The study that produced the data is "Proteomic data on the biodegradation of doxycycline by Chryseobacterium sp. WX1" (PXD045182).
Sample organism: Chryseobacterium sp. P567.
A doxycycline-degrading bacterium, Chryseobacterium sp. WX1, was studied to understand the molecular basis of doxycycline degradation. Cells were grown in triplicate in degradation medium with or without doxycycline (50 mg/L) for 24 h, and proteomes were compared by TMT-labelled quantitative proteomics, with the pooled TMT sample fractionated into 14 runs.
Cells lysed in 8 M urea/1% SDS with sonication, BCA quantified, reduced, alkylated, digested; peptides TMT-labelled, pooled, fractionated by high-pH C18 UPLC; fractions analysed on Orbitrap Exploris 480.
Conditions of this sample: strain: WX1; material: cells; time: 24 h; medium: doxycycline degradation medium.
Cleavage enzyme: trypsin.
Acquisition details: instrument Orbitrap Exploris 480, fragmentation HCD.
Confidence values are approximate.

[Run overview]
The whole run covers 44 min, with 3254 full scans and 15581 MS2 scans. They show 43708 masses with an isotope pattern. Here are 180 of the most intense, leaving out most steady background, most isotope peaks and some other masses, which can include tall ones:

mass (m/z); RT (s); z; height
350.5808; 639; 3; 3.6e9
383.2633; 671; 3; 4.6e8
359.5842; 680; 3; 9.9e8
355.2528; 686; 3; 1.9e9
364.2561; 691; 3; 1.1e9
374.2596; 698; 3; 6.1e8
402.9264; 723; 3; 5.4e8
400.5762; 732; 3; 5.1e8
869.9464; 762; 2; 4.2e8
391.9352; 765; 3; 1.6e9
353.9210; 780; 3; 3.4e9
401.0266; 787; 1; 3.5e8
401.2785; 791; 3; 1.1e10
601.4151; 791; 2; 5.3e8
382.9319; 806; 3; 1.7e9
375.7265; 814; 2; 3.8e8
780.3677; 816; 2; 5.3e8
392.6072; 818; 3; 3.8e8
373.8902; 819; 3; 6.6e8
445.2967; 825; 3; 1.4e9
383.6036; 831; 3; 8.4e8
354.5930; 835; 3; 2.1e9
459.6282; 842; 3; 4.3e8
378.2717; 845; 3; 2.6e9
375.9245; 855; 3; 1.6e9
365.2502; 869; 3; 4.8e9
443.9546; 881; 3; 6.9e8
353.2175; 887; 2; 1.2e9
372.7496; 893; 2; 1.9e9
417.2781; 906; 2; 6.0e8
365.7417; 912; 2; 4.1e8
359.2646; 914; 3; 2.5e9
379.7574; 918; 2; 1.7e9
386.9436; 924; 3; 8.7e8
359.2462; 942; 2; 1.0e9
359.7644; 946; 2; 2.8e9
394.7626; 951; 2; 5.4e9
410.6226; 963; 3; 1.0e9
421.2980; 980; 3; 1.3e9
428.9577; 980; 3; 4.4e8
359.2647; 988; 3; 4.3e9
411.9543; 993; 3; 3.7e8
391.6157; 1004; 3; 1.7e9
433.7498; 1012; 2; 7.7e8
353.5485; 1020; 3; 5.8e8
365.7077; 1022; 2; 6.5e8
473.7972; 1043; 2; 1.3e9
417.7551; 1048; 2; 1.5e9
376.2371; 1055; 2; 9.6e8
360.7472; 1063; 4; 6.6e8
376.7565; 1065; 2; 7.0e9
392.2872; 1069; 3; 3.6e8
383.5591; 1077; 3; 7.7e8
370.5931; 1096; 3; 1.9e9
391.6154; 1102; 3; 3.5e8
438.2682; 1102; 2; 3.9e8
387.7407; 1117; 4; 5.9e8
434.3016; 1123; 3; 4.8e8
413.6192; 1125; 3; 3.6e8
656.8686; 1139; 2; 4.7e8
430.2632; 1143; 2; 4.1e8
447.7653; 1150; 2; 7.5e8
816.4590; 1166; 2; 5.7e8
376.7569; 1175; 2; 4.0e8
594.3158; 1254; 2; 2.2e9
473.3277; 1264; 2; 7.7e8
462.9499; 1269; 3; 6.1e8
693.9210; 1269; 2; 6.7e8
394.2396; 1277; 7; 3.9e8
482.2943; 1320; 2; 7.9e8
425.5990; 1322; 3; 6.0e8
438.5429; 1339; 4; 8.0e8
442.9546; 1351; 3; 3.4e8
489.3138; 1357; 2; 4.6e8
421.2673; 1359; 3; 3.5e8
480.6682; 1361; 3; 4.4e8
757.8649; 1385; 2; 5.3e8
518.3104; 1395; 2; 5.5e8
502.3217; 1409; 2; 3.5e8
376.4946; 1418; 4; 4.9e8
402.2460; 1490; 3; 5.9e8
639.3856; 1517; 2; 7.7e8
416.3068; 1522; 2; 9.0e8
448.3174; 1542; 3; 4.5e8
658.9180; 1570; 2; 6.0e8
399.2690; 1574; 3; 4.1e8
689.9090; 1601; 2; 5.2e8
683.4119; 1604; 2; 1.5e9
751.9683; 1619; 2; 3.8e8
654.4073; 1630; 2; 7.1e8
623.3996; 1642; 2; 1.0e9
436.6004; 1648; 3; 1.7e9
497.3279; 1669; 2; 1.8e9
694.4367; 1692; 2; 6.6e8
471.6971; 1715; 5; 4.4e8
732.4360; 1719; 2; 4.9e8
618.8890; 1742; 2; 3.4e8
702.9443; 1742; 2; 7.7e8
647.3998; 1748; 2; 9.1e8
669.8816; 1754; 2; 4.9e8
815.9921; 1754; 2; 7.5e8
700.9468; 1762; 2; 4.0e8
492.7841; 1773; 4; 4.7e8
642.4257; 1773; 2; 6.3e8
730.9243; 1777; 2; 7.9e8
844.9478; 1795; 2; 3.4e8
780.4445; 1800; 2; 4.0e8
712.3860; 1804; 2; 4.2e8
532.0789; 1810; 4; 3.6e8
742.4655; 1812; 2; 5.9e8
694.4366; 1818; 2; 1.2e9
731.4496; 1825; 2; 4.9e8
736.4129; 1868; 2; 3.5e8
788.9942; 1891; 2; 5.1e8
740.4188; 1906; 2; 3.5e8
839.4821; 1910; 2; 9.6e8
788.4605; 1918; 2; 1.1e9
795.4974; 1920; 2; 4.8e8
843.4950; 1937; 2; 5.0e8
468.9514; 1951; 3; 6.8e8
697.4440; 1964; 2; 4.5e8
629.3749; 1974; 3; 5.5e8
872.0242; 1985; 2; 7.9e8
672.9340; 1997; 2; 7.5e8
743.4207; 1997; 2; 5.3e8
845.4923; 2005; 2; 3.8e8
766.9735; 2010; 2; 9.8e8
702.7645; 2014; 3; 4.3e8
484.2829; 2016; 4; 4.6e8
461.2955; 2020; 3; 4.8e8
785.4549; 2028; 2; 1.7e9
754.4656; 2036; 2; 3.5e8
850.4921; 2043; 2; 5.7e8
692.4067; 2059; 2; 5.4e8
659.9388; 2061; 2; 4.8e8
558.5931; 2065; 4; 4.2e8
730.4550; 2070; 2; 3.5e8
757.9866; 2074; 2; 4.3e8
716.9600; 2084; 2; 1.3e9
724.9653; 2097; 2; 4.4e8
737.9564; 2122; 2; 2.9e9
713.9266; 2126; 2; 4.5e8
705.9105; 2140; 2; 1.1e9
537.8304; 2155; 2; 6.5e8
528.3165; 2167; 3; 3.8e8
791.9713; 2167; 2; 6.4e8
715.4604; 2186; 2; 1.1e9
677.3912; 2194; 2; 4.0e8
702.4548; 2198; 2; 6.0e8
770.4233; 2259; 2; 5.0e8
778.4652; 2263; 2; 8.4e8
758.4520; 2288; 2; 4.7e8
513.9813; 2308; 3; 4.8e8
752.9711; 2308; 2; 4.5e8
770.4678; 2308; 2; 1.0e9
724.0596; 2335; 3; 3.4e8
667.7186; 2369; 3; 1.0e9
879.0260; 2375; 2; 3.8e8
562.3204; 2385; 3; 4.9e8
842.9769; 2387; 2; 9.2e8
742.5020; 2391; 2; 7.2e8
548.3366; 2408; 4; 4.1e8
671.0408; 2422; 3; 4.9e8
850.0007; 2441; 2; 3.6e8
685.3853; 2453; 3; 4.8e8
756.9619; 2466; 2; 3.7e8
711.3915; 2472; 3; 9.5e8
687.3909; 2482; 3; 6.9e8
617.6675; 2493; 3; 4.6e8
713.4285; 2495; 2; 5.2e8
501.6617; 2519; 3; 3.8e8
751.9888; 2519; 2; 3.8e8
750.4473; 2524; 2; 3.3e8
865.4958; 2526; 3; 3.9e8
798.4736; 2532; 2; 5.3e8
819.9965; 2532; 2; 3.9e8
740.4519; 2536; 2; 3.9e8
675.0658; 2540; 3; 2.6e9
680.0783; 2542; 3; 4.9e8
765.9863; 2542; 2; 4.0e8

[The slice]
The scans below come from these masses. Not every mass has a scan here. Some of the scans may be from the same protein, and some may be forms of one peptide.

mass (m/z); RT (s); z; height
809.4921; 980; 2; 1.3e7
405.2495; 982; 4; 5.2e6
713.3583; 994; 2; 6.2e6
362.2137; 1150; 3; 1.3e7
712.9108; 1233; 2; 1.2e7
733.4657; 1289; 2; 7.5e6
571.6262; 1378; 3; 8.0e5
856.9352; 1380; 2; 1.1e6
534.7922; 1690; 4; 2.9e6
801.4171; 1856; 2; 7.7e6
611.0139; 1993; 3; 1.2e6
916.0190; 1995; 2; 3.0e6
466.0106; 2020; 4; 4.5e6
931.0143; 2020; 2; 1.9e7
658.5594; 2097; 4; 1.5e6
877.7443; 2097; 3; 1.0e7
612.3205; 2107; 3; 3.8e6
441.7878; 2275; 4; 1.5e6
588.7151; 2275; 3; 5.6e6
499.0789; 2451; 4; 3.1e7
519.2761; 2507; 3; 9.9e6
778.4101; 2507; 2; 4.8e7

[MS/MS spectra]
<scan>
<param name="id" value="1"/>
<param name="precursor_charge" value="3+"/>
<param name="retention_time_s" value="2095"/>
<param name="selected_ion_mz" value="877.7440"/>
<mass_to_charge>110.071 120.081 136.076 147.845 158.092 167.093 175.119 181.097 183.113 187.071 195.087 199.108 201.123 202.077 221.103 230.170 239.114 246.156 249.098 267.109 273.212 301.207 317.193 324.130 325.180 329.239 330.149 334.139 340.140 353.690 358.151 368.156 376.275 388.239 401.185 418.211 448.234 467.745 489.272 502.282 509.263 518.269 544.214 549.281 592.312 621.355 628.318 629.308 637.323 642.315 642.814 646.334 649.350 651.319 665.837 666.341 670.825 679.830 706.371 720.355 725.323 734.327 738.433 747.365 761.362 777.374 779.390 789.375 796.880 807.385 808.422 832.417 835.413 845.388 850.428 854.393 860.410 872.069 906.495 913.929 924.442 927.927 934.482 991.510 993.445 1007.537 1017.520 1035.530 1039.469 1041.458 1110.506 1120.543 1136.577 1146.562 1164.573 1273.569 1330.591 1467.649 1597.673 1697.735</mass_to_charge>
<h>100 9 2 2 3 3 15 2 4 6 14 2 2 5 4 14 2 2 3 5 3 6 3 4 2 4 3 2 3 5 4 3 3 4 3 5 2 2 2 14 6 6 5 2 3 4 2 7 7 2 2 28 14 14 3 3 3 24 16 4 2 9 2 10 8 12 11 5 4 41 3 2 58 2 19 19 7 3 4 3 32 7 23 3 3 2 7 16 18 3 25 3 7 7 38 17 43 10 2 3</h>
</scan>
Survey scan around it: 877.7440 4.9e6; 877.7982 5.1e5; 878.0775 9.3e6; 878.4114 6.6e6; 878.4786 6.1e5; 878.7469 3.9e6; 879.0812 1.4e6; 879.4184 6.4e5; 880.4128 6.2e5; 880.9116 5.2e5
Interpreted peaks: y1 at 175.12 | y2 at 246.16 | y3 at 317.19 | y4 at 448.23 | y5 at 549.28 | y6 at 646.33 | y7 at 777.37 | y8 at 924.44 | y9 at 1039.47 | y10 at 1110.51 | y11 at 1273.57 | y12 at 1330.59 | y13 at 1467.65 | y13^2+ at 734.33 | y15 at 1697.74 | b1 at 301.21 | b2 at 388.24 | b3 at 502.28 | b4 at 649.35 | b5 at 706.37 | b6 at 835.41 | b7 at 934.48 | b8 at 1035.53 | b9 at 1164.57 | b10^2+ at 651.32 | b11^2+ at 679.83 | b12^2+ at 761.36 | b13^2+ at 796.88 | b14^2+ at 854.39 | b15^2+ at 927.93 | b16^2+ at 993.45 | y1-NH3 at 158.09 | y6-H2O at 628.32 | y6-NH3 at 629.31 | y13-H2O^2+ at 725.32 | b8-H2O at 1017.52 | b9-H2O at 1146.56 | b10-H2O^2+ at 642.32 | b11-H2O^2+ at 670.83 | b14-H2O^2+ at 845.39 | a1 at 273.21 | a4 at 621.36 | a8 at 1007.54 | a9 at 1136.58 | precursor-NH3^3+ at 872.07 | internal-HG-CO at 167.09 | internal-PT-H2O at 181.10 | internal-VT-H2O at 183.11 | internal-GE at 187.07 | internal-HG at 195.09 | internal-PT at 199.11 | internal-VT at 201.12 | internal-EH-CO at 239.11 | internal-EH-H2O at 249.10 | internal-EH at 267.11 | internal-EHG at 324.13 | internal-MPT at 330.15 | internal-FGE at 334.14 | internal-HGY at 358.15 | internal-TEH at 368.16 | internal-PTMA at 401.19 | Imm-H at 110.07 | Imm-F at 120.08 | Imm-Y at 136.08 | intact tag at 230.17 | b10-H2O^2+ isotope at 642.81
Putative peptide: (+229.16)-ASNFGEVTEHGYADFMPTMAAR, probability 0.99

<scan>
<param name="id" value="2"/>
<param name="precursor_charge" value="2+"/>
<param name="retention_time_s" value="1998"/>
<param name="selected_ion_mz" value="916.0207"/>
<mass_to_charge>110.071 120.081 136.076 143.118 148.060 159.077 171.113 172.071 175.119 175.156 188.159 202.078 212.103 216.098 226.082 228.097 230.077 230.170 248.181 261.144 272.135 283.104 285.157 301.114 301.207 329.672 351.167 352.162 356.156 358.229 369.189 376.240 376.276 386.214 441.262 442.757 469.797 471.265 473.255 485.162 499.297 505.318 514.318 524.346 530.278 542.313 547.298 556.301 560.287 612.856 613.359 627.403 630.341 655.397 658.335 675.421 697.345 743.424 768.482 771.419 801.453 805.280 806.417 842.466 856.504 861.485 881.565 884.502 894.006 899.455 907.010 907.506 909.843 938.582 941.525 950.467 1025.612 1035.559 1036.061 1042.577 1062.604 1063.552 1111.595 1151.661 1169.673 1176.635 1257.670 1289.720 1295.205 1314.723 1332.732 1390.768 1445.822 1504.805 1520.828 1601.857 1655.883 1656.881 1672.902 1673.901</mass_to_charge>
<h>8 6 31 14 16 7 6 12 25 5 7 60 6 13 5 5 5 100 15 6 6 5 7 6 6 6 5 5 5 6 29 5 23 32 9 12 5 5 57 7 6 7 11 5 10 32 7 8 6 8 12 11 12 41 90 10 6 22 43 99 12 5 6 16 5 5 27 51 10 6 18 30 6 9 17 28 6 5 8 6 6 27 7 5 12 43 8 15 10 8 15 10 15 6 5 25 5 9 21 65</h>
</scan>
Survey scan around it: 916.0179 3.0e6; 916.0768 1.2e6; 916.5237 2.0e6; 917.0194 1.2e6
Interpreted peaks: y1 at 175.12 | y3 at 386.21 | y4 at 499.30 | y7 at 806.42 | y9 at 950.47 | y10 at 1063.55 | y11 at 1176.64 | y12 at 1289.72 | y13 at 1390.77 | y14 at 1504.81 | b2 at 441.26 | b3 at 542.31 | b4 at 655.40 | b5 at 768.48 | b6 at 881.57 | b7 at 938.58 | b8 at 1025.61 | b10 at 1169.67 | b11 at 1332.73 | b12 at 1445.82 | y2-NH3 at 272.14 | y3-NH3 at 369.19 | b10-H2O at 1151.66 | b11-H2O at 1314.72 | a3 at 514.32 | a4 at 627.40 | precursor-H2O^2+ at 907.01 | precursor-NH3^2+ at 907.51 | Imm-Y at 136.08 | intact tag at 230.17
Putative peptide: (+229.16)-PNTIIIGSGSYIPNR, probability 0.99

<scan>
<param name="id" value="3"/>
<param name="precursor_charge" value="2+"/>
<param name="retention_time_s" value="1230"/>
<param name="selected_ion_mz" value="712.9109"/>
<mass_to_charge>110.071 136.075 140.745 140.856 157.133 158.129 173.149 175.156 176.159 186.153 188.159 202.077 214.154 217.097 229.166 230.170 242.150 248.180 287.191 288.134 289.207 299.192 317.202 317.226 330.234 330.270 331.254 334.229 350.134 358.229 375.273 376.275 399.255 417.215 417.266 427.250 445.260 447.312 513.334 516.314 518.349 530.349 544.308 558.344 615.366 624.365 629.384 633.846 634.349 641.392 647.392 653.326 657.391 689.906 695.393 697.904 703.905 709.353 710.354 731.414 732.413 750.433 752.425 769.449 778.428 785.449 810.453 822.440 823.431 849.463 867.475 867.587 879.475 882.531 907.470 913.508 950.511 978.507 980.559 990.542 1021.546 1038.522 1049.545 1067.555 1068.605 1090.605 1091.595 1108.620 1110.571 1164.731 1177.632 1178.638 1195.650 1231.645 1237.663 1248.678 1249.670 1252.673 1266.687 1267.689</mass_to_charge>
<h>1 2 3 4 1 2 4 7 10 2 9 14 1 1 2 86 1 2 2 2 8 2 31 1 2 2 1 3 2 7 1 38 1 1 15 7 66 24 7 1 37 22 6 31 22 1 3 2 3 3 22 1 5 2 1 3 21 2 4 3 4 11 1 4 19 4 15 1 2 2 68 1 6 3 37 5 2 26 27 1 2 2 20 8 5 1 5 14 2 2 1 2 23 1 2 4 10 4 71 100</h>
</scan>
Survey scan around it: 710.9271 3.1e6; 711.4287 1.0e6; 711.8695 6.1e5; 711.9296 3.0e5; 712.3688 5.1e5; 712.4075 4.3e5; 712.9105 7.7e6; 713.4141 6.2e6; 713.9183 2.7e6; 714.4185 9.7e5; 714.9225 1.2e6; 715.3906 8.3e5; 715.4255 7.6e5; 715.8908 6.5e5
Interpreted peaks: y1 at 376.28 | y2 at 447.31 | y3 at 518.35 | y4 at 647.39 | y5 at 810.45 | y6 at 867.48 | y7 at 980.56 | y8 at 1108.62 | b1 at 317.20 | b2 at 445.26 | b3 at 558.34 | b4 at 615.37 | b5 at 778.43 | b6 at 907.47 | b7 at 978.51 | b8 at 1049.55 | y4-H2O at 629.38 | y6-H2O at 849.46 | y8-H2O at 1090.61 | y8-NH3 at 1091.60 | b2-H2O at 427.25 | a1 at 289.21 | a2 at 417.27 | a3 at 530.35 | a5 at 750.43 | a6 at 879.48 | a7 at 950.51 | a8 at 1021.55 | precursor-H2O^2+ at 703.91 | internal-QI-CO at 214.15 | internal-QI at 242.15 | internal-GYE at 350.13 | Imm-Y at 136.08 | intact tag at 230.17
Putative peptide: (+229.16)-SQIGYEAAK(+229.16), probability 0.99

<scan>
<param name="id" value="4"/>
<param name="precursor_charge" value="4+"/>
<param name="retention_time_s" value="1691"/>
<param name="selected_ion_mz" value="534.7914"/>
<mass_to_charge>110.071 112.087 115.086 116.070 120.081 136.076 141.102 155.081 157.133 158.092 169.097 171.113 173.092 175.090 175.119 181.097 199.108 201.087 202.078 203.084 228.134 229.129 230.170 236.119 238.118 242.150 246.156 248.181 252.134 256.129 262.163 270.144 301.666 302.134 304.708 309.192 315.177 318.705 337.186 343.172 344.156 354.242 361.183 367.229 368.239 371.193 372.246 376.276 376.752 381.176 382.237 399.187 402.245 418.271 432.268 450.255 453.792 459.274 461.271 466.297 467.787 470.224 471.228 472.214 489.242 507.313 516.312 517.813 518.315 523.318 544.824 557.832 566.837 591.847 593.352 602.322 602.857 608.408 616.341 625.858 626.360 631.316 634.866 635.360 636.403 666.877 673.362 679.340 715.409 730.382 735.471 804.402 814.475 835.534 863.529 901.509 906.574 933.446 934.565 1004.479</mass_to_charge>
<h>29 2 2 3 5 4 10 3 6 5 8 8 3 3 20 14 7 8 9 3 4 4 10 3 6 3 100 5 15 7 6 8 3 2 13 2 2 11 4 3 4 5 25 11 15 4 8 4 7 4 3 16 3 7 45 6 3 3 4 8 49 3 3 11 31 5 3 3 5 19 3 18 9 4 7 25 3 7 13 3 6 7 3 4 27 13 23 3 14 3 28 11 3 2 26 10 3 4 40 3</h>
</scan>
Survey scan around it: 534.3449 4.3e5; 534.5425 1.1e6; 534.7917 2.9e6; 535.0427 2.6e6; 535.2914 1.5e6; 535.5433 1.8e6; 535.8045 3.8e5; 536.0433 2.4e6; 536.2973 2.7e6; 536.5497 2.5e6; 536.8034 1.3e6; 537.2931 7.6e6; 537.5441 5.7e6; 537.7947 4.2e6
Interpreted peaks: y1 at 175.12 | y2 at 246.16 | y3 at 361.18 | y3^2+ at 181.10 | y4 at 489.24 | y5 at 602.32 | y5^2+ at 301.67 | y6 at 673.36 | y6^2+ at 337.19 | y7 at 804.40 | y8 at 933.45 | y9 at 1004.48 | b1 at 367.23 | b2 at 466.30 | b3 at 523.32 | b3^2+ at 262.16 | b4 at 636.40 | b4^2+ at 318.71 | b5 at 735.47 | b5^2+ at 368.24 | b6 at 863.53 | b6^2+ at 432.27 | b7 at 934.57 | b7^2+ at 467.79 | b8^2+ at 516.31 | b9^2+ at 566.84 | b11^2+ at 666.88 | y1-NH3 at 158.09 | y2-NH3 at 229.13 | y3-H2O at 343.17 | y3-NH3 at 344.16 | y4-H2O at 471.23 | y4-NH3 at 472.21 | b7-NH3^2+ at 459.27 | b8-H2O^2+ at 507.31 | b9-H2O^2+ at 557.83 | b10-H2O^2+ at 593.35 | a4 at 608.41 | a6 at 835.53 | a7 at 906.57 | internal-AP-CO at 141.10 | internal-TA-H2O at 155.08 | internal-AP at 169.10 | internal-GI at 171.11 | internal-TA at 173.09 | internal-MA-CO at 175.09 | internal-PT at 199.11 | internal-AE at 201.09 | internal-MA at 203.08 | internal-VQ at 228.13 | internal-LQ at 242.15 | internal-APT-H2O at 252.13 | internal-APT at 270.14 | internal-TAE at 302.13 | internal-PTAE at 399.19 | Imm-H at 110.07 | Imm-R-NH3 at 112.09 | intact tag at 230.17
Putative peptide: (+229.16)-HVGIVQAPTAEMALQN(+0.98)AR, probability 0.99

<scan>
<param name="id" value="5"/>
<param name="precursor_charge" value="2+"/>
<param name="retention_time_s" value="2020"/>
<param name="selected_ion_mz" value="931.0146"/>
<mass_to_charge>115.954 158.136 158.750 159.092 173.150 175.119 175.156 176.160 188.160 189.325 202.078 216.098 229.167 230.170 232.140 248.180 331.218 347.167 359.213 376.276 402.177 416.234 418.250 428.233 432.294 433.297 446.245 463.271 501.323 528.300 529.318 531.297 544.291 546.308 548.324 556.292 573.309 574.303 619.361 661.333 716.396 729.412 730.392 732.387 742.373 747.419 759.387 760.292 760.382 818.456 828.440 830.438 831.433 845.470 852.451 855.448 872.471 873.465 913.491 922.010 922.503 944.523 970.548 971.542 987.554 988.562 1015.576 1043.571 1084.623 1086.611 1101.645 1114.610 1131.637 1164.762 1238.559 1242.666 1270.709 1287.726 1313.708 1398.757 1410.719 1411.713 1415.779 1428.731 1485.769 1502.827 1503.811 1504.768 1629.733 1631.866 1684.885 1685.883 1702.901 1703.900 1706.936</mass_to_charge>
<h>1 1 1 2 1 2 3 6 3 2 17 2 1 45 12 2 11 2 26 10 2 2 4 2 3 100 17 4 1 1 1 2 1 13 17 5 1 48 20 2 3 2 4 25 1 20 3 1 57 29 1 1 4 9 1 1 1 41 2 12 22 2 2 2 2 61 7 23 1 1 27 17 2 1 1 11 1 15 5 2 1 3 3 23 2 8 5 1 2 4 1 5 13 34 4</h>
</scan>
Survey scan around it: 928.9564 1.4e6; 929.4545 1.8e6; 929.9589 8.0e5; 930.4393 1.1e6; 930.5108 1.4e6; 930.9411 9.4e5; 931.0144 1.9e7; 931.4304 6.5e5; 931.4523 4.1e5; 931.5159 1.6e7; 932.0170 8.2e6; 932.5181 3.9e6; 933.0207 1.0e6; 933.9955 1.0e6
Interpreted peaks: y1 at 376.28 | y2 at 433.30 | y3 at 548.32 | y4 at 619.36 | y5 at 747.42 | y6 at 818.46 | y8 at 988.56 | y9 at 1101.65 | y10 at 1287.73 | y11 at 1415.78 | y12 at 1502.83 | b1 at 359.21 | b2 at 446.25 | b3 at 574.30 | b4 at 760.38 | b5 at 873.47 | b7 at 1043.57 | b8 at 1114.61 | b9 at 1242.67 | b10 at 1313.71 | b11 at 1428.73 | y3-NH3 at 531.30 | y5-H2O at 729.41 | y5-NH3 at 730.39 | y8-H2O at 970.55 | y8-NH3 at 971.54 | y9-NH3 at 1084.62 | y10-NH3 at 1270.71 | y11-NH3 at 1398.76 | b2-H2O at 428.23 | b3-H2O at 556.29 | b4-H2O at 742.37 | b5-H2O at 855.45 | b11-H2O at 1410.72 | b11-NH3 at 1411.71 | a1 at 331.22 | a2 at 418.25 | a3 at 546.31 | a4 at 732.39 | a5 at 845.47 | a7 at 1015.58 | a8 at 1086.61 | precursor-H2O^2+ at 922.01 | precursor-NH3^2+ at 922.50 | internal-SQ at 216.10 | internal-SQW at 402.18 | Imm-W at 159.09 | intact tag at 230.17
Putative peptide: (+229.16)-ESQWIGLAQADGK(+229.16), probability 0.99

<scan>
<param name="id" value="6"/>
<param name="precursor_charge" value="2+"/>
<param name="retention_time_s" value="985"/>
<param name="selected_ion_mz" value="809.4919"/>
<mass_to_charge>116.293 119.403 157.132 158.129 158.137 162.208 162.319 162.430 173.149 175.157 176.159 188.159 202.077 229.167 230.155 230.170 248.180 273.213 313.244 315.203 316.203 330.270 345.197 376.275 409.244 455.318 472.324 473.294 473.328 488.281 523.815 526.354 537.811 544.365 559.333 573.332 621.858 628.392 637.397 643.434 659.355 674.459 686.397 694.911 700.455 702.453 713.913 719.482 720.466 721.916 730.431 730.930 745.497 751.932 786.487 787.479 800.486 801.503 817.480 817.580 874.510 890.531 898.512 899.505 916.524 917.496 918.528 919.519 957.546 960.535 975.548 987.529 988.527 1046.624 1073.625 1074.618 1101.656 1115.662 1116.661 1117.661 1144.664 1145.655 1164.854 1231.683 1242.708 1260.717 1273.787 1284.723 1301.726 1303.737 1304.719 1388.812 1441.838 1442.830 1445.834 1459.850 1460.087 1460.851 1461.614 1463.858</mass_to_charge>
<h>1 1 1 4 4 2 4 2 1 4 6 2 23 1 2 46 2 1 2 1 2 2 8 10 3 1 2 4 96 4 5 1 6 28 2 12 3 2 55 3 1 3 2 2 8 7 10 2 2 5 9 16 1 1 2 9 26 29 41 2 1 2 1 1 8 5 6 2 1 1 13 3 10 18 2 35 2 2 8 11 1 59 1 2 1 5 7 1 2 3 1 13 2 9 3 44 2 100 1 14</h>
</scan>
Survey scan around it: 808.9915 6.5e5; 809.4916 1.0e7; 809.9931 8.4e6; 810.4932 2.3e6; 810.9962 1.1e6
Interpreted peaks: y1 at 376.28 | y2 at 473.33 | y3 at 544.37 | y4 at 643.43 | y5 at 700.46 | y6 at 801.50 | y7 at 916.52 | y8 at 1273.79 | y8^2+ at 637.40 | b1 at 345.20 | b2 at 702.45 | b3 at 817.48 | b4 at 918.53 | b5 at 975.55 | b5^2+ at 488.28 | b6 at 1074.62 | b6^2+ at 537.81 | b7 at 1145.66 | b7^2+ at 573.33 | b8 at 1242.71 | b8^2+ at 621.86 | y2-H2O at 455.32 | y3-H2O at 526.35 | y7-H2O at 898.51 | y7-NH3 at 899.51 | y8-H2O^2+ at 628.39 | b5-H2O at 957.55 | a2 at 674.46 | a4 at 890.53 | a6 at 1046.62 | a7 at 1117.66 | precursor-H2O^2+ at 800.49 | internal-K(+229.16)D at 473.29 | intact tag at 230.17
Putative peptide: (+229.16)-DK(+229.16)DTGVAPK(+229.16), probability 0.99

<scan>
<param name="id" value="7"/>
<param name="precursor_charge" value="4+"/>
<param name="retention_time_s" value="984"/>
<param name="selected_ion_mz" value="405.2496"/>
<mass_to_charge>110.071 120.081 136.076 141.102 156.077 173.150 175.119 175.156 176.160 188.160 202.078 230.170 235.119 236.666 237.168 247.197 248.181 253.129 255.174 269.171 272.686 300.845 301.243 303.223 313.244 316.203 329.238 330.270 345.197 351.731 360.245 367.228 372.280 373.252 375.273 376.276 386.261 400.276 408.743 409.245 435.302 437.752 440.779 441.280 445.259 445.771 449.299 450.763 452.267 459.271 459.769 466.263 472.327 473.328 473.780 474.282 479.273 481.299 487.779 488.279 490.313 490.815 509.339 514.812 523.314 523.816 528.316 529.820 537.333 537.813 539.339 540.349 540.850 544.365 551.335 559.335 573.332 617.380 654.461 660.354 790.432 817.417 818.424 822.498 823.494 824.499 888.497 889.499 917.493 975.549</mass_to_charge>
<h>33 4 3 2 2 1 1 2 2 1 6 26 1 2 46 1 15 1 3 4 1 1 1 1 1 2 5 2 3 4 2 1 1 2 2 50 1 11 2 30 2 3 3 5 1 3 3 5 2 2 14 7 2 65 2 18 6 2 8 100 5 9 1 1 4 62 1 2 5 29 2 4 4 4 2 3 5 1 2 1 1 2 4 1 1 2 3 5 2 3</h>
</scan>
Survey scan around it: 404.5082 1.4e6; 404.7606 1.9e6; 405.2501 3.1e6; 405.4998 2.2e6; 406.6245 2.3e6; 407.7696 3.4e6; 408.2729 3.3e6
Same neutral mass as scan 6, in a different charge state and at about the same time. The peaks in common include scan 6's b1, b5, b5^2+, b6^2+, b7^2+, y1, y2 and y3.
Interpreted peaks: y1 at 376.28 | y2 at 473.33 | y2^2+ at 237.17 | y3 at 544.37 | y3^2+ at 272.69 | b1 at 345.20 | b2^2+ at 351.73 | b3^2+ at 409.25 | b4^2+ at 459.77 | b5 at 975.55 | b5^2+ at 488.28 | b6^2+ at 537.81 | b7^2+ at 573.33 | b4-H2O^2+ at 450.76 | b5-H2O^2+ at 479.27 | intact tag at 230.17
Putative peptide: (+229.16)-DK(+229.16)DTGVAPK(+229.16), probability 0.99

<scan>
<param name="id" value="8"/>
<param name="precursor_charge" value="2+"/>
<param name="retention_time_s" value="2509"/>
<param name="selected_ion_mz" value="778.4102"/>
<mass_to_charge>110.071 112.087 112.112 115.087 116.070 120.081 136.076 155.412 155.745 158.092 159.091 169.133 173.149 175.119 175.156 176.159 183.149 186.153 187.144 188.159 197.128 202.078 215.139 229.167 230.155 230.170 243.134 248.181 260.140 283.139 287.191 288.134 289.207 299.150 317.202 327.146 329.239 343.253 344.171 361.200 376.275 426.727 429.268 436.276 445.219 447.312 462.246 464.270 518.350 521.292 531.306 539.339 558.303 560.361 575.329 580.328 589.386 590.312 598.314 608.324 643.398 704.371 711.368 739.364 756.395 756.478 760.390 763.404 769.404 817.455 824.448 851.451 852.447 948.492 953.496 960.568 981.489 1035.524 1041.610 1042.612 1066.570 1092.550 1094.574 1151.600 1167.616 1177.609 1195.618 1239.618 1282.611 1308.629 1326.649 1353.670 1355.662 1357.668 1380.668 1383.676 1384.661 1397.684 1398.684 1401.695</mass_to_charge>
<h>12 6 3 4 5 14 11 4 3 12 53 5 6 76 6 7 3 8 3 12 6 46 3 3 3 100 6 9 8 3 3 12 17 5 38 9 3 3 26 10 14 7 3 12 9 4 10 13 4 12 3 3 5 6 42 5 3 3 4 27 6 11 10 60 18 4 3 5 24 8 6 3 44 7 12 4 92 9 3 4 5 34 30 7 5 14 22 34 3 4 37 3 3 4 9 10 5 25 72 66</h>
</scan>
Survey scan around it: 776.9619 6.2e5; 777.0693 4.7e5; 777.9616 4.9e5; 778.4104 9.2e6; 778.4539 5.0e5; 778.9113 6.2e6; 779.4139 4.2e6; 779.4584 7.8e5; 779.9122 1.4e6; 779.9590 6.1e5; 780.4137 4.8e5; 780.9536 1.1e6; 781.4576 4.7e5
Interpreted peaks: y1 at 175.12 | y2 at 361.20 | y3 at 462.25 | y4 at 575.33 | y5 at 704.37 | y6 at 817.46 | y7 at 948.49 | y8 at 1035.52 | y9 at 1092.55 | y10 at 1239.62 | b1 at 317.20 | b2 at 464.27 | b3 at 521.29 | b4 at 608.32 | b5 at 739.36 | b6 at 852.45 | b7 at 981.49 | b8 at 1094.57 | b9 at 1195.62 | y1-NH3 at 158.09 | y2-NH3 at 344.17 | y3-NH3 at 445.22 | y4-NH3 at 558.30 | b4-H2O at 590.31 | b9-H2O at 1177.61 | a1 at 289.21 | a2 at 436.28 | a4 at 580.33 | a5 at 711.37 | a6 at 824.45 | a7 at 953.50 | precursor-H2O^2+ at 769.40 | internal-LT-CO at 187.14 | internal-LT-H2O at 197.13 | internal-LT at 215.14 | internal-LE at 243.13 | internal-TW-CO at 260.14 | internal-TW at 288.13 | Imm-R-NH3 at 112.09 | Imm-F at 120.08 | Imm-W at 159.09 | intact tag at 230.17
Putative peptide: (+229.16)-SFGSMLELTWR, probability 0.99

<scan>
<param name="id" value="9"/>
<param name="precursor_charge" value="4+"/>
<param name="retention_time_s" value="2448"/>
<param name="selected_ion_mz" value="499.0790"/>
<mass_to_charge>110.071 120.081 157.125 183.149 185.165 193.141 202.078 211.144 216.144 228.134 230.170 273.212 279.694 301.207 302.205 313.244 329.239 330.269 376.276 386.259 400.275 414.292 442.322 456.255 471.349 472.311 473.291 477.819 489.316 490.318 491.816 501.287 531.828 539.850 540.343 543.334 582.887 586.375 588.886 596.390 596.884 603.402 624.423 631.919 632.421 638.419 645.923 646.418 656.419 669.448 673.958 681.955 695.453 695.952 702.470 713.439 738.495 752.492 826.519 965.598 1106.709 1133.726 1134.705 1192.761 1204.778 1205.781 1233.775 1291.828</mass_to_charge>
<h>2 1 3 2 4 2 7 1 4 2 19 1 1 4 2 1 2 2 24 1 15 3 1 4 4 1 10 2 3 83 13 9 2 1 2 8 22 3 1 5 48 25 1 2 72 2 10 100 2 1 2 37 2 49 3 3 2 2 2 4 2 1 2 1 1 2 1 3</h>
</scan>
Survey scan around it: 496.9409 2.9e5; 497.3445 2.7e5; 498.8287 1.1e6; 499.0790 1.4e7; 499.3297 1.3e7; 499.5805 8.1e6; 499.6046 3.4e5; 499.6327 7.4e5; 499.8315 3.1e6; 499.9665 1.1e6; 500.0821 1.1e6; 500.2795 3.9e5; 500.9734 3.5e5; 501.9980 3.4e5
Interpreted peaks: y1 at 376.28 | y2 at 490.32 | y3 at 603.40 | y3^2+ at 302.21 | y4 at 702.47 | y10^2+ at 669.45 | b1 at 301.21 | b2 at 414.29 | b3 at 543.33 | b4 at 656.42 | b5 at 713.44 | b6 at 826.52 | b7^2+ at 491.82 | b8^2+ at 540.34 | b9 at 1192.76 | b9^2+ at 596.88 | b10 at 1291.83 | b10^2+ at 646.42 | b11^2+ at 695.95 | b12^2+ at 752.49 | y2-H2O at 472.31 | y2-NH3 at 473.29 | y3-NH3 at 586.38 | y9-NH3^2+ at 632.42 | b7-NH3 at 965.60 | b8-NH3^2+ at 531.83 | a1 at 273.21 | internal-PL-CO at 183.15 | internal-PL at 211.14 | internal-IN at 228.13 | intact tag at 230.17
Putative peptide: (+229.16)-ALELGLRPLVVINK(+229.16), probability 0.99

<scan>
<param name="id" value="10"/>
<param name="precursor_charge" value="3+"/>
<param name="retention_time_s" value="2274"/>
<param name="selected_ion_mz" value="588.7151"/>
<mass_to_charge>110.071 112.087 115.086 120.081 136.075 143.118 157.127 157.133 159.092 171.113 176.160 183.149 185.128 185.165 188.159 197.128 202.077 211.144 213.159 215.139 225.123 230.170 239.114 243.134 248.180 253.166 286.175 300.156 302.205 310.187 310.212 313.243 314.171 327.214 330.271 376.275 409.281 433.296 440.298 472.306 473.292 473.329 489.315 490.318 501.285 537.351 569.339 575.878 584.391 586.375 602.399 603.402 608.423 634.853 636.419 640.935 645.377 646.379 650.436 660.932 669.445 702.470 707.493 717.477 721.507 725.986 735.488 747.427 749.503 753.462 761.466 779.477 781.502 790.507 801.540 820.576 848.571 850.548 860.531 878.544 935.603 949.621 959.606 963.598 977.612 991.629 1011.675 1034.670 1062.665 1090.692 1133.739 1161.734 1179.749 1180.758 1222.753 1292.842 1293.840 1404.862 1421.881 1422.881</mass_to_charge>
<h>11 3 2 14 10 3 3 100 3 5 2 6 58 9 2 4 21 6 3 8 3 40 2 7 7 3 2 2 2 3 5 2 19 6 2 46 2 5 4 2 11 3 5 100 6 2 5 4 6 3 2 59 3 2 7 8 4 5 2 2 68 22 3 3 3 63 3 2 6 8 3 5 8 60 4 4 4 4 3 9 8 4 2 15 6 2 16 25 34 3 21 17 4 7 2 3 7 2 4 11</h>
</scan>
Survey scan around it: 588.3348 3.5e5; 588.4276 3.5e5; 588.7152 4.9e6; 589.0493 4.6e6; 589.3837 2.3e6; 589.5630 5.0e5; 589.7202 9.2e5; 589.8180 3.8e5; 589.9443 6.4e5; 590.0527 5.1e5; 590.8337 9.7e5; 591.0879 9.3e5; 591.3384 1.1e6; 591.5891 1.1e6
Against scan 9, this peptide measures about 229.16 Da lighter. The peaks in common include scan 9's y1, y2, y3, y3^2+, y4 and y10^2+. Shifted by that mass: scan 9's b2 to 185.13, b3 to 314.17, b9 to 963.60, b10 to 1062.67.
Interpreted peaks: y1 at 376.28 | y2 at 490.32 | y3 at 603.40 | y3^2+ at 302.21 | y4 at 702.47 | y5 at 801.54 | y7 at 1011.68 | y8^2+ at 584.39 | y9^2+ at 640.94 | y10^2+ at 669.45 | y11^2+ at 725.99 | y12^2+ at 790.51 | b2 at 185.13 | b3 at 314.17 | b7 at 753.46 | b9 at 963.60 | b10 at 1062.67 | b11 at 1161.73 | y2-H2O at 472.31 | y2-NH3 at 473.29 | y3-NH3 at 586.38 | y8-NH3^2+ at 575.88 | y10-NH3^2+ at 660.93 | y11-NH3^2+ at 717.48 | y12-H2O^2+ at 781.50 | a2 at 157.13 | a3 at 286.18 | a9 at 935.60 | a10 at 1034.67 | a11 at 1133.74 | internal-LG-CO at 143.12 | internal-LG at 171.11 | internal-PL-CO at 183.15 | internal-LV-CO at 185.17 | internal-PL at 211.14 | internal-LV at 213.16 | internal-LE-CO at 215.14 | internal-LE-H2O at 225.12 | internal-LE at 243.13 | internal-ELG at 300.16 | internal-PLV at 310.21 | internal-GLR at 327.21 | internal-PLVV at 409.28 | internal-LGLR at 440.30 | Imm-R-NH3 at 112.09 | intact tag at 230.17
Putative peptide: ALELGLRPLVVINK(+229.16), probability 0.99

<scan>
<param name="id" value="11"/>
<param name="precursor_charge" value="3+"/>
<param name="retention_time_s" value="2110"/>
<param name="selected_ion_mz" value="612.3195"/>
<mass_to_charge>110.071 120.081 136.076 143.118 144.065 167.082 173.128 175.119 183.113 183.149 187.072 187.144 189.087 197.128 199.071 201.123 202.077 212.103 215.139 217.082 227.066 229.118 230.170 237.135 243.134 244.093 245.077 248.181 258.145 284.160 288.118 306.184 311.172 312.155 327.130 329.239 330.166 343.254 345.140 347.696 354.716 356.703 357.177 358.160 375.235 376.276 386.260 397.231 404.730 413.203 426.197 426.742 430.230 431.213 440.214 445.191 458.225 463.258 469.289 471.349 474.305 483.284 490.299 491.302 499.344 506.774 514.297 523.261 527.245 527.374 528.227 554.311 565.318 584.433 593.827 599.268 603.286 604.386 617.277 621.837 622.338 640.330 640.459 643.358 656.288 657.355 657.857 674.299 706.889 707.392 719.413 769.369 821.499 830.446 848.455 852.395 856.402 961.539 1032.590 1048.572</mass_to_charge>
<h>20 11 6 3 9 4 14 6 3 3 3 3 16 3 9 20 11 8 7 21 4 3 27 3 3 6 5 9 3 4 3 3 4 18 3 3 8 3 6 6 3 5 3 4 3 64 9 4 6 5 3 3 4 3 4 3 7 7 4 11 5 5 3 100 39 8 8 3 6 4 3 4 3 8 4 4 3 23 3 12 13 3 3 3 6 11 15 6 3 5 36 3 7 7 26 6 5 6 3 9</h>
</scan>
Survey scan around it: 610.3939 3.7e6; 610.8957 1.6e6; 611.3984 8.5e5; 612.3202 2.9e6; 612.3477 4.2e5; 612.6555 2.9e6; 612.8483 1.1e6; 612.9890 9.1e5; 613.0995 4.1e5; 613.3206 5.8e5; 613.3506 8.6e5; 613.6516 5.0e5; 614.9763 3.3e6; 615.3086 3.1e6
Interpreted peaks: y1 at 376.28 | y2 at 491.30 | y3 at 604.39 | y4 at 719.41 | y5 at 848.46 | y6 at 961.54 | y7 at 1048.57 | b2 at 217.08 | b3 at 330.17 | b4 at 431.21 | b6 at 617.28 | b7 at 674.30 | y5-H2O at 830.45 | b2-H2O at 199.07 | b3-H2O at 312.16 | b4-H2O at 413.20 | b5-H2O at 528.23 | b6-H2O at 599.27 | b7-H2O at 656.29 | b8-H2O at 769.37 | b9-H2O at 856.40 | a2 at 189.09 | internal-LS-CO at 173.13 | internal-LS-H2O at 183.11 | internal-DA at 187.07 | internal-TI-CO at 187.14 | internal-TI-H2O at 197.13 | internal-LS at 201.12 | internal-TI at 215.14 | internal-ED-H2O at 227.07 | internal-DI at 229.12 | internal-IE at 243.13 | internal-DAG at 244.09 | internal-ED at 245.08 | internal-GLS at 258.15 | internal-TDA at 288.12 | internal-TDAG at 345.14 | internal-DAGL at 357.18 | internal-IED at 358.16 | internal-SIED at 445.19 | intact tag at 230.17
Putative peptide: DTITDAGLSIEDIDK(+229.16), probability 0.99

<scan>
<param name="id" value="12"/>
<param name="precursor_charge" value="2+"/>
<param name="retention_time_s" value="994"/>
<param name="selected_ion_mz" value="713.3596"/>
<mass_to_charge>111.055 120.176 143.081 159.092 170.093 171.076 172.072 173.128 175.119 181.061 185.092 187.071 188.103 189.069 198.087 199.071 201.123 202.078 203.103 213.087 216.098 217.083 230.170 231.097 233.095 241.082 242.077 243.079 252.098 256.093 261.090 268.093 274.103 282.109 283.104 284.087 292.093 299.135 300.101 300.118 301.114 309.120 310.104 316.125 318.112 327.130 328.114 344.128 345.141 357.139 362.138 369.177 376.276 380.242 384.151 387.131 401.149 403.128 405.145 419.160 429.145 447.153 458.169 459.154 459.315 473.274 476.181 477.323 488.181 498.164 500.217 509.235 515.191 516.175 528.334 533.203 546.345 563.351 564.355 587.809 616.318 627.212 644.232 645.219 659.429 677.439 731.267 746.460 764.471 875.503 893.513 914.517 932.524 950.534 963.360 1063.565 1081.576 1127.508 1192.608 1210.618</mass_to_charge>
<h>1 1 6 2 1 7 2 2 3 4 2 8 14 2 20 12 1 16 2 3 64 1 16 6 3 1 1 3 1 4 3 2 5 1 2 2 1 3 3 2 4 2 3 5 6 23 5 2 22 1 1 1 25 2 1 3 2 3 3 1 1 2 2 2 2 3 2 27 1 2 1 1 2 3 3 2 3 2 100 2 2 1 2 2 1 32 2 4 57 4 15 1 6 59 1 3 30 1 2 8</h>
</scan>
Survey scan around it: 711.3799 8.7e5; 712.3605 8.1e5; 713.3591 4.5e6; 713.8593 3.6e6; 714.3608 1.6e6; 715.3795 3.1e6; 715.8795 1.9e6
Interpreted peaks: y1 at 376.28 | y2 at 477.32 | y3 at 564.36 | y4 at 677.44 | y5 at 764.47 | y6 at 893.51 | y7 at 950.53 | y8 at 1081.58 | y9 at 1210.62 | b2 at 216.10 | b3 at 345.14 | b4 at 476.18 | b5 at 533.20 | y2-H2O at 459.32 | y3-H2O at 546.35 | y4-H2O at 659.43 | y5-H2O at 746.46 | y6-H2O at 875.50 | y7-H2O at 932.52 | y8-H2O at 1063.57 | y9-H2O at 1192.61 | b2-H2O at 198.09 | b2-NH3 at 199.07 | b3-H2O at 327.13 | b3-NH3 at 328.11 | b4-H2O at 458.17 | b4-NH3 at 459.15 | b5-H2O at 515.19 | b5-NH3 at 516.18 | b6-H2O at 644.23 | b6-NH3 at 645.22 | b7-H2O at 731.27 | a2 at 188.10 | internal-SI-CO at 173.13 | internal-GE at 187.07 | internal-MG at 189.07 | internal-SI at 201.12 | internal-TE-CO at 203.10 | internal-TE-H2O at 213.09 | internal-ES at 217.08 | internal-TE at 231.10 | internal-EM-CO at 233.10 | internal-EM-H2O at 243.08 | internal-GES-H2O at 256.09 | internal-EM at 261.09 | internal-GES at 274.10 | internal-EMG-H2O at 300.10 | internal-EMG at 318.11 | internal-TEM-H2O at 344.13 | internal-TEM at 362.14 | internal-MGES at 405.15 | internal-TEMG at 419.16 | internal-EMGE at 447.15 | intact tag at 230.17
Putative peptide: NTEMGESISTK(+229.16), probability 0.99

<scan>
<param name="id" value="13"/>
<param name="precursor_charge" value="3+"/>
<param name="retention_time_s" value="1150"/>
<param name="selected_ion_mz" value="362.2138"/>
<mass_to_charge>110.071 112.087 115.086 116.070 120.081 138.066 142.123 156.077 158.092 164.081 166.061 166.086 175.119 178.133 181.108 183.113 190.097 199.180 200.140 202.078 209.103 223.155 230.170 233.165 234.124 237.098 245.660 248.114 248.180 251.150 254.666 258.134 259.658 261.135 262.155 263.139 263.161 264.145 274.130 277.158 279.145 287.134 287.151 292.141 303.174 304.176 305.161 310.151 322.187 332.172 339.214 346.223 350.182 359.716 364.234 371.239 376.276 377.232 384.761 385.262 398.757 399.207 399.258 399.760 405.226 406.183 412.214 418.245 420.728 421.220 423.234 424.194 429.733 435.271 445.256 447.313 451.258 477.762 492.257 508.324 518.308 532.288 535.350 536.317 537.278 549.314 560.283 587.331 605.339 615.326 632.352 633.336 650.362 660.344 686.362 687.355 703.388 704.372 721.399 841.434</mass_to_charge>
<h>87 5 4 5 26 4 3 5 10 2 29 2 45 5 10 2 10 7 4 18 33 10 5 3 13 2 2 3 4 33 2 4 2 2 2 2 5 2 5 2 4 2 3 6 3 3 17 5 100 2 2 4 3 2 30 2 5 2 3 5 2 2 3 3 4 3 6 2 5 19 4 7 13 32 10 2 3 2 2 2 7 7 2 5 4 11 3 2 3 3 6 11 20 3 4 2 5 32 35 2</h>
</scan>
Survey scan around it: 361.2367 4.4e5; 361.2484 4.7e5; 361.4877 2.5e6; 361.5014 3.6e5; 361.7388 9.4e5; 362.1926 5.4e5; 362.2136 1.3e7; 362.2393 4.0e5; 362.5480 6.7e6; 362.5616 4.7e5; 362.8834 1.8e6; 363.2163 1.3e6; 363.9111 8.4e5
Interpreted peaks: y1 at 175.12 | y2 at 322.19 | y4 at 549.31 | y6 at 721.40 | y7^2+ at 429.73 | b3 at 364.23 | b4 at 435.27 | b5 at 536.32 | b6 at 650.36 | y1-NH3 at 158.09 | y2-H2O at 304.18 | y2-NH3 at 305.16 | y3-NH3 at 418.25 | y4-NH3 at 532.29 | y6-H2O at 703.39 | y6-NH3 at 704.37 | y7-NH3 at 841.43 | y7-H2O^2+ at 420.73 | y7-NH3^2+ at 421.22 | y8-NH3^2+ at 477.76 | b3-H2O at 346.22 | b5-H2O at 518.31 | b5-H2O^2+ at 259.66 | b6-H2O at 632.35 | b6-NH3 at 633.34 | a2 at 199.18 | a5 at 508.32 | internal-HA-CO at 181.11 | internal-HA at 209.10 | internal-IH-CO at 223.16 | internal-IH at 251.15 | internal-ATN at 287.13 | internal-HAT-H2O at 292.14 | internal-HAT at 310.15 | internal-IHAT at 423.23 | internal-HATN at 424.19 | Imm-H at 110.07 | Imm-R-NH3 at 112.09 | Imm-F at 120.08
Putative peptide: IIHATNIFR, probability 0.99

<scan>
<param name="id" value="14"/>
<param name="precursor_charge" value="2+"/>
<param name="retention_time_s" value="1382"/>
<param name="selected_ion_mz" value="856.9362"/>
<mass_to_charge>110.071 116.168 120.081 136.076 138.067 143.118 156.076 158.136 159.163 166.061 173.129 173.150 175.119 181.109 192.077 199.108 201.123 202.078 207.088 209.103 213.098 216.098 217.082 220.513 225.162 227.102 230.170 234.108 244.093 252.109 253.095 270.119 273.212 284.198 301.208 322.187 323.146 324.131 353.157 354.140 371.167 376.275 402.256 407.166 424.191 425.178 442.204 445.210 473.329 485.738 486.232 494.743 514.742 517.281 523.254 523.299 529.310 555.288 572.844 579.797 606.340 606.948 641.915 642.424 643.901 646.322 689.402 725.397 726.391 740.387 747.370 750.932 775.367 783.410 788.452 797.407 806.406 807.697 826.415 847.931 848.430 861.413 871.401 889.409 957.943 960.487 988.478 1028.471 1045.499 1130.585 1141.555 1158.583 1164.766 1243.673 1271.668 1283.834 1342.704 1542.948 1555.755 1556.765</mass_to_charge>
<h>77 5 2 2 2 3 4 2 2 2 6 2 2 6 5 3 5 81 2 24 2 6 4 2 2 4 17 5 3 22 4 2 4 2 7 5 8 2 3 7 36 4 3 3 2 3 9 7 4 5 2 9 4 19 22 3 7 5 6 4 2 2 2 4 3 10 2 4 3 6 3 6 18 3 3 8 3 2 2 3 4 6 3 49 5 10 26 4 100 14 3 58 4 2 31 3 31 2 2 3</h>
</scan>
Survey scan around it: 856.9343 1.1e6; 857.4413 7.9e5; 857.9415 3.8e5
Interpreted peaks: y2 at 234.11 | y3 at 371.17 | y4 at 442.20 | y5 at 555.29 | y7 at 725.40 | b1 at 301.21 | b2 at 402.26 | b3 at 517.28 | b4 at 646.32 | b5 at 775.37 | b6 at 889.41 | b7 at 988.48 | b8 at 1045.50 | b9 at 1158.58 | b10 at 1271.67 | b11 at 1342.70 | b12^2+ at 740.39 | b13^2+ at 797.41 | y2-H2O at 216.10 | y2-NH3 at 217.08 | y3-H2O at 353.16 | y3-NH3 at 354.14 | y4-H2O at 424.19 | y4-NH3 at 425.18 | b6-H2O at 871.40 | b8-NH3 at 1028.47 | b9-NH3 at 1141.56 | a1 at 273.21 | a5 at 747.37 | a6 at 861.41 | a7 at 960.49 | a9 at 1130.59 | a10 at 1243.67 | precursor-H2O^2+ at 847.93 | precursor-NH3^2+ at 848.43 | internal-AH-CO at 181.11 | internal-AH at 209.10 | internal-EN at 244.09 | internal-HN at 252.11 | internal-GII at 284.20 | internal-IAH at 322.19 | internal-AHN at 323.15 | Imm-H at 110.07 | intact tag at 230.17
Putative peptide: (+229.16)-ATDEENVGIIAHNT, probability 0.99

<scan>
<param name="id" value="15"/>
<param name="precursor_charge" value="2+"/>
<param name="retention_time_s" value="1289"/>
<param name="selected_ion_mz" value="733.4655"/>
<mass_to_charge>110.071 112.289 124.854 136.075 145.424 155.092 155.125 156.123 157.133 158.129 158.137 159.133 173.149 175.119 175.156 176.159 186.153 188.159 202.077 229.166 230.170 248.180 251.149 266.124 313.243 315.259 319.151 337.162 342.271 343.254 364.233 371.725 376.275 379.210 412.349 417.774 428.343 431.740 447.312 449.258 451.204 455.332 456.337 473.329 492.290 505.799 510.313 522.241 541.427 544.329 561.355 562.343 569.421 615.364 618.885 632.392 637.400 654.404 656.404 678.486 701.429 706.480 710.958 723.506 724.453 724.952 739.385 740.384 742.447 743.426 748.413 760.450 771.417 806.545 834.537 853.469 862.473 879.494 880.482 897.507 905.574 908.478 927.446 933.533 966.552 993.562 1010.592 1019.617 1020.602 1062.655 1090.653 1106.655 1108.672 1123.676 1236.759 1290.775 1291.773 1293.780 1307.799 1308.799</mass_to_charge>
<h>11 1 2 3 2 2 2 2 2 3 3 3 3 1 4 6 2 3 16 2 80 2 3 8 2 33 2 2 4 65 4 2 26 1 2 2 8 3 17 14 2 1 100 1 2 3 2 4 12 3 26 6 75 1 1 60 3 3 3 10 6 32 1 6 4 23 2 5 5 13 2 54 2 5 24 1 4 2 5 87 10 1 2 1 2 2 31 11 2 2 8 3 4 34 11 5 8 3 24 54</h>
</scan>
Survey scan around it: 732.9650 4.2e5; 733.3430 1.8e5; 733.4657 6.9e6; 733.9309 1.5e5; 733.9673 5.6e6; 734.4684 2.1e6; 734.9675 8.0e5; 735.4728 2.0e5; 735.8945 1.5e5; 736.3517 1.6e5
Interpreted peaks: y1 at 376.28 | y2 at 447.31 | y3 at 561.36 | y4 at 632.39 | y5 at 760.45 | y6 at 897.51 | y6^2+ at 449.26 | y7 at 1010.59 | y7^2+ at 505.80 | y8 at 1123.68 | y8^2+ at 562.34 | b1 at 343.25 | b2 at 456.34 | b3 at 569.42 | b4 at 706.48 | b5 at 834.54 | b5^2+ at 417.77 | b6 at 905.57 | b7 at 1019.62 | b7^2+ at 510.31 | b8 at 1090.65 | y3-NH3 at 544.33 | y4-NH3 at 615.36 | y5-NH3 at 743.43 | y6-NH3 at 880.48 | y7-NH3 at 993.56 | y8-NH3 at 1106.66 | a1 at 315.26 | a2 at 428.34 | a3 at 541.43 | a4 at 678.49 | a5 at 806.55 | a8 at 1062.66 | precursor-H2O^2+ at 724.45 | precursor-NH3^2+ at 724.95 | internal-IH at 251.15 | internal-HQ at 266.12 | internal-HQA at 337.16 | internal-LIH at 364.23 | internal-IHQ at 379.21 | internal-HQAN at 451.20 | internal-LIHQ at 492.29 | Imm-H at 110.07 | intact tag at 230.17
Putative peptide: (+229.16)-ILIHQANAK(+229.16), probability 0.99

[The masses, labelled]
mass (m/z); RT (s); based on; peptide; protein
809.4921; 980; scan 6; (+229.16)-DK(+229.16)DTGVAPK(+229.16); typA
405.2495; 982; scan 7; (+229.16)-DK(+229.16)DTGVAPK(+229.16); typA
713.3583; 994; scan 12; NTEMGESISTK(+229.16); fahA
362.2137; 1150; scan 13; IIHATNIFR; typA
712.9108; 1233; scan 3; (+229.16)-SQIGYEAAK(+229.16); Ketoacyl-ACP synthase III (A0A411DLU5)
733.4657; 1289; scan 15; (+229.16)-ILIHQANAK(+229.16); Ketoacyl-ACP synthase III (A0A411DLU5)
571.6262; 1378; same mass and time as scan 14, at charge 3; (+229.16)-ATDEENVGIIAHNT; Ketoacyl-ACP synthase III (A0A411DLU5)
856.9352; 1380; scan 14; (+229.16)-ATDEENVGIIAHNT; Ketoacyl-ACP synthase III (A0A411DLU5)
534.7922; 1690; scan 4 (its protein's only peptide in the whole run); (+229.16)-HVGIVQAPTAEMALQN(+0.98)AR; 1,2-phenylacetyl-CoA epoxidase subunit B (A0A411DSN4) (rests on one peptide)
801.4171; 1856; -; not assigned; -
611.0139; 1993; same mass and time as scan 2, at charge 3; (+229.16)-PNTIIIGSGSYIPNR; a variant or close relative of Ketoacyl-ACP synthase III (A0A411DLU5)
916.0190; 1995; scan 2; (+229.16)-PNTIIIGSGSYIPNR; a variant or close relative of Ketoacyl-ACP synthase III (A0A411DLU5)
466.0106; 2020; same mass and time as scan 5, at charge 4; (+229.16)-ESQWIGLAQADGK(+229.16); typA
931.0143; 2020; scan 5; (+229.16)-ESQWIGLAQADGK(+229.16); typA
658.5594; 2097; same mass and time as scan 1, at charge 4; (+229.16)-ASNFGEVTEHGYADFMPTMAAR; Ketoacyl-ACP synthase III (A0A411DLU5)
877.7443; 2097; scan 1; (+229.16)-ASNFGEVTEHGYADFMPTMAAR; Ketoacyl-ACP synthase III (A0A411DLU5)
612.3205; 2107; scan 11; DTITDAGLSIEDIDK(+229.16); Ketoacyl-ACP synthase III (A0A411DLU5)
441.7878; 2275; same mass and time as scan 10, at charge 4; ALELGLRPLVVINK(+229.16); typA
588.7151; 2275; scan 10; ALELGLRPLVVINK(+229.16); typA
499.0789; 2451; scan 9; (+229.16)-ALELGLRPLVVINK(+229.16); typA
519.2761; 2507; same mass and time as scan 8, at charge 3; (+229.16)-SFGSMLELTWR; fahA
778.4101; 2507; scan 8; (+229.16)-SFGSMLELTWR; fahA

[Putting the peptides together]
- Scans 1, 2, 3, 11, 14 and 15: 6 peptides of Ketoacyl-ACP synthase III (EU348_09125, A0A411DLU5, Chryseobacterium indologenes) or of its close relatives.
- Scans 5, 6, 7, 9, 10 and 13: 4 peptides of Large ribosomal subunit assembly factor BipA (typA, A0A411DHI4, Chryseobacterium indologenes). These scans cover residues 24-32, 115-128, 230-242 and 547-555 of its 601 residues.
- Scans 8 and 12: 2 peptides of fumarylacetoacetase (fahA, A0A411DQ65, Chryseobacterium indologenes). These scans cover residues 209-219 and 357-367 of its 415 residues.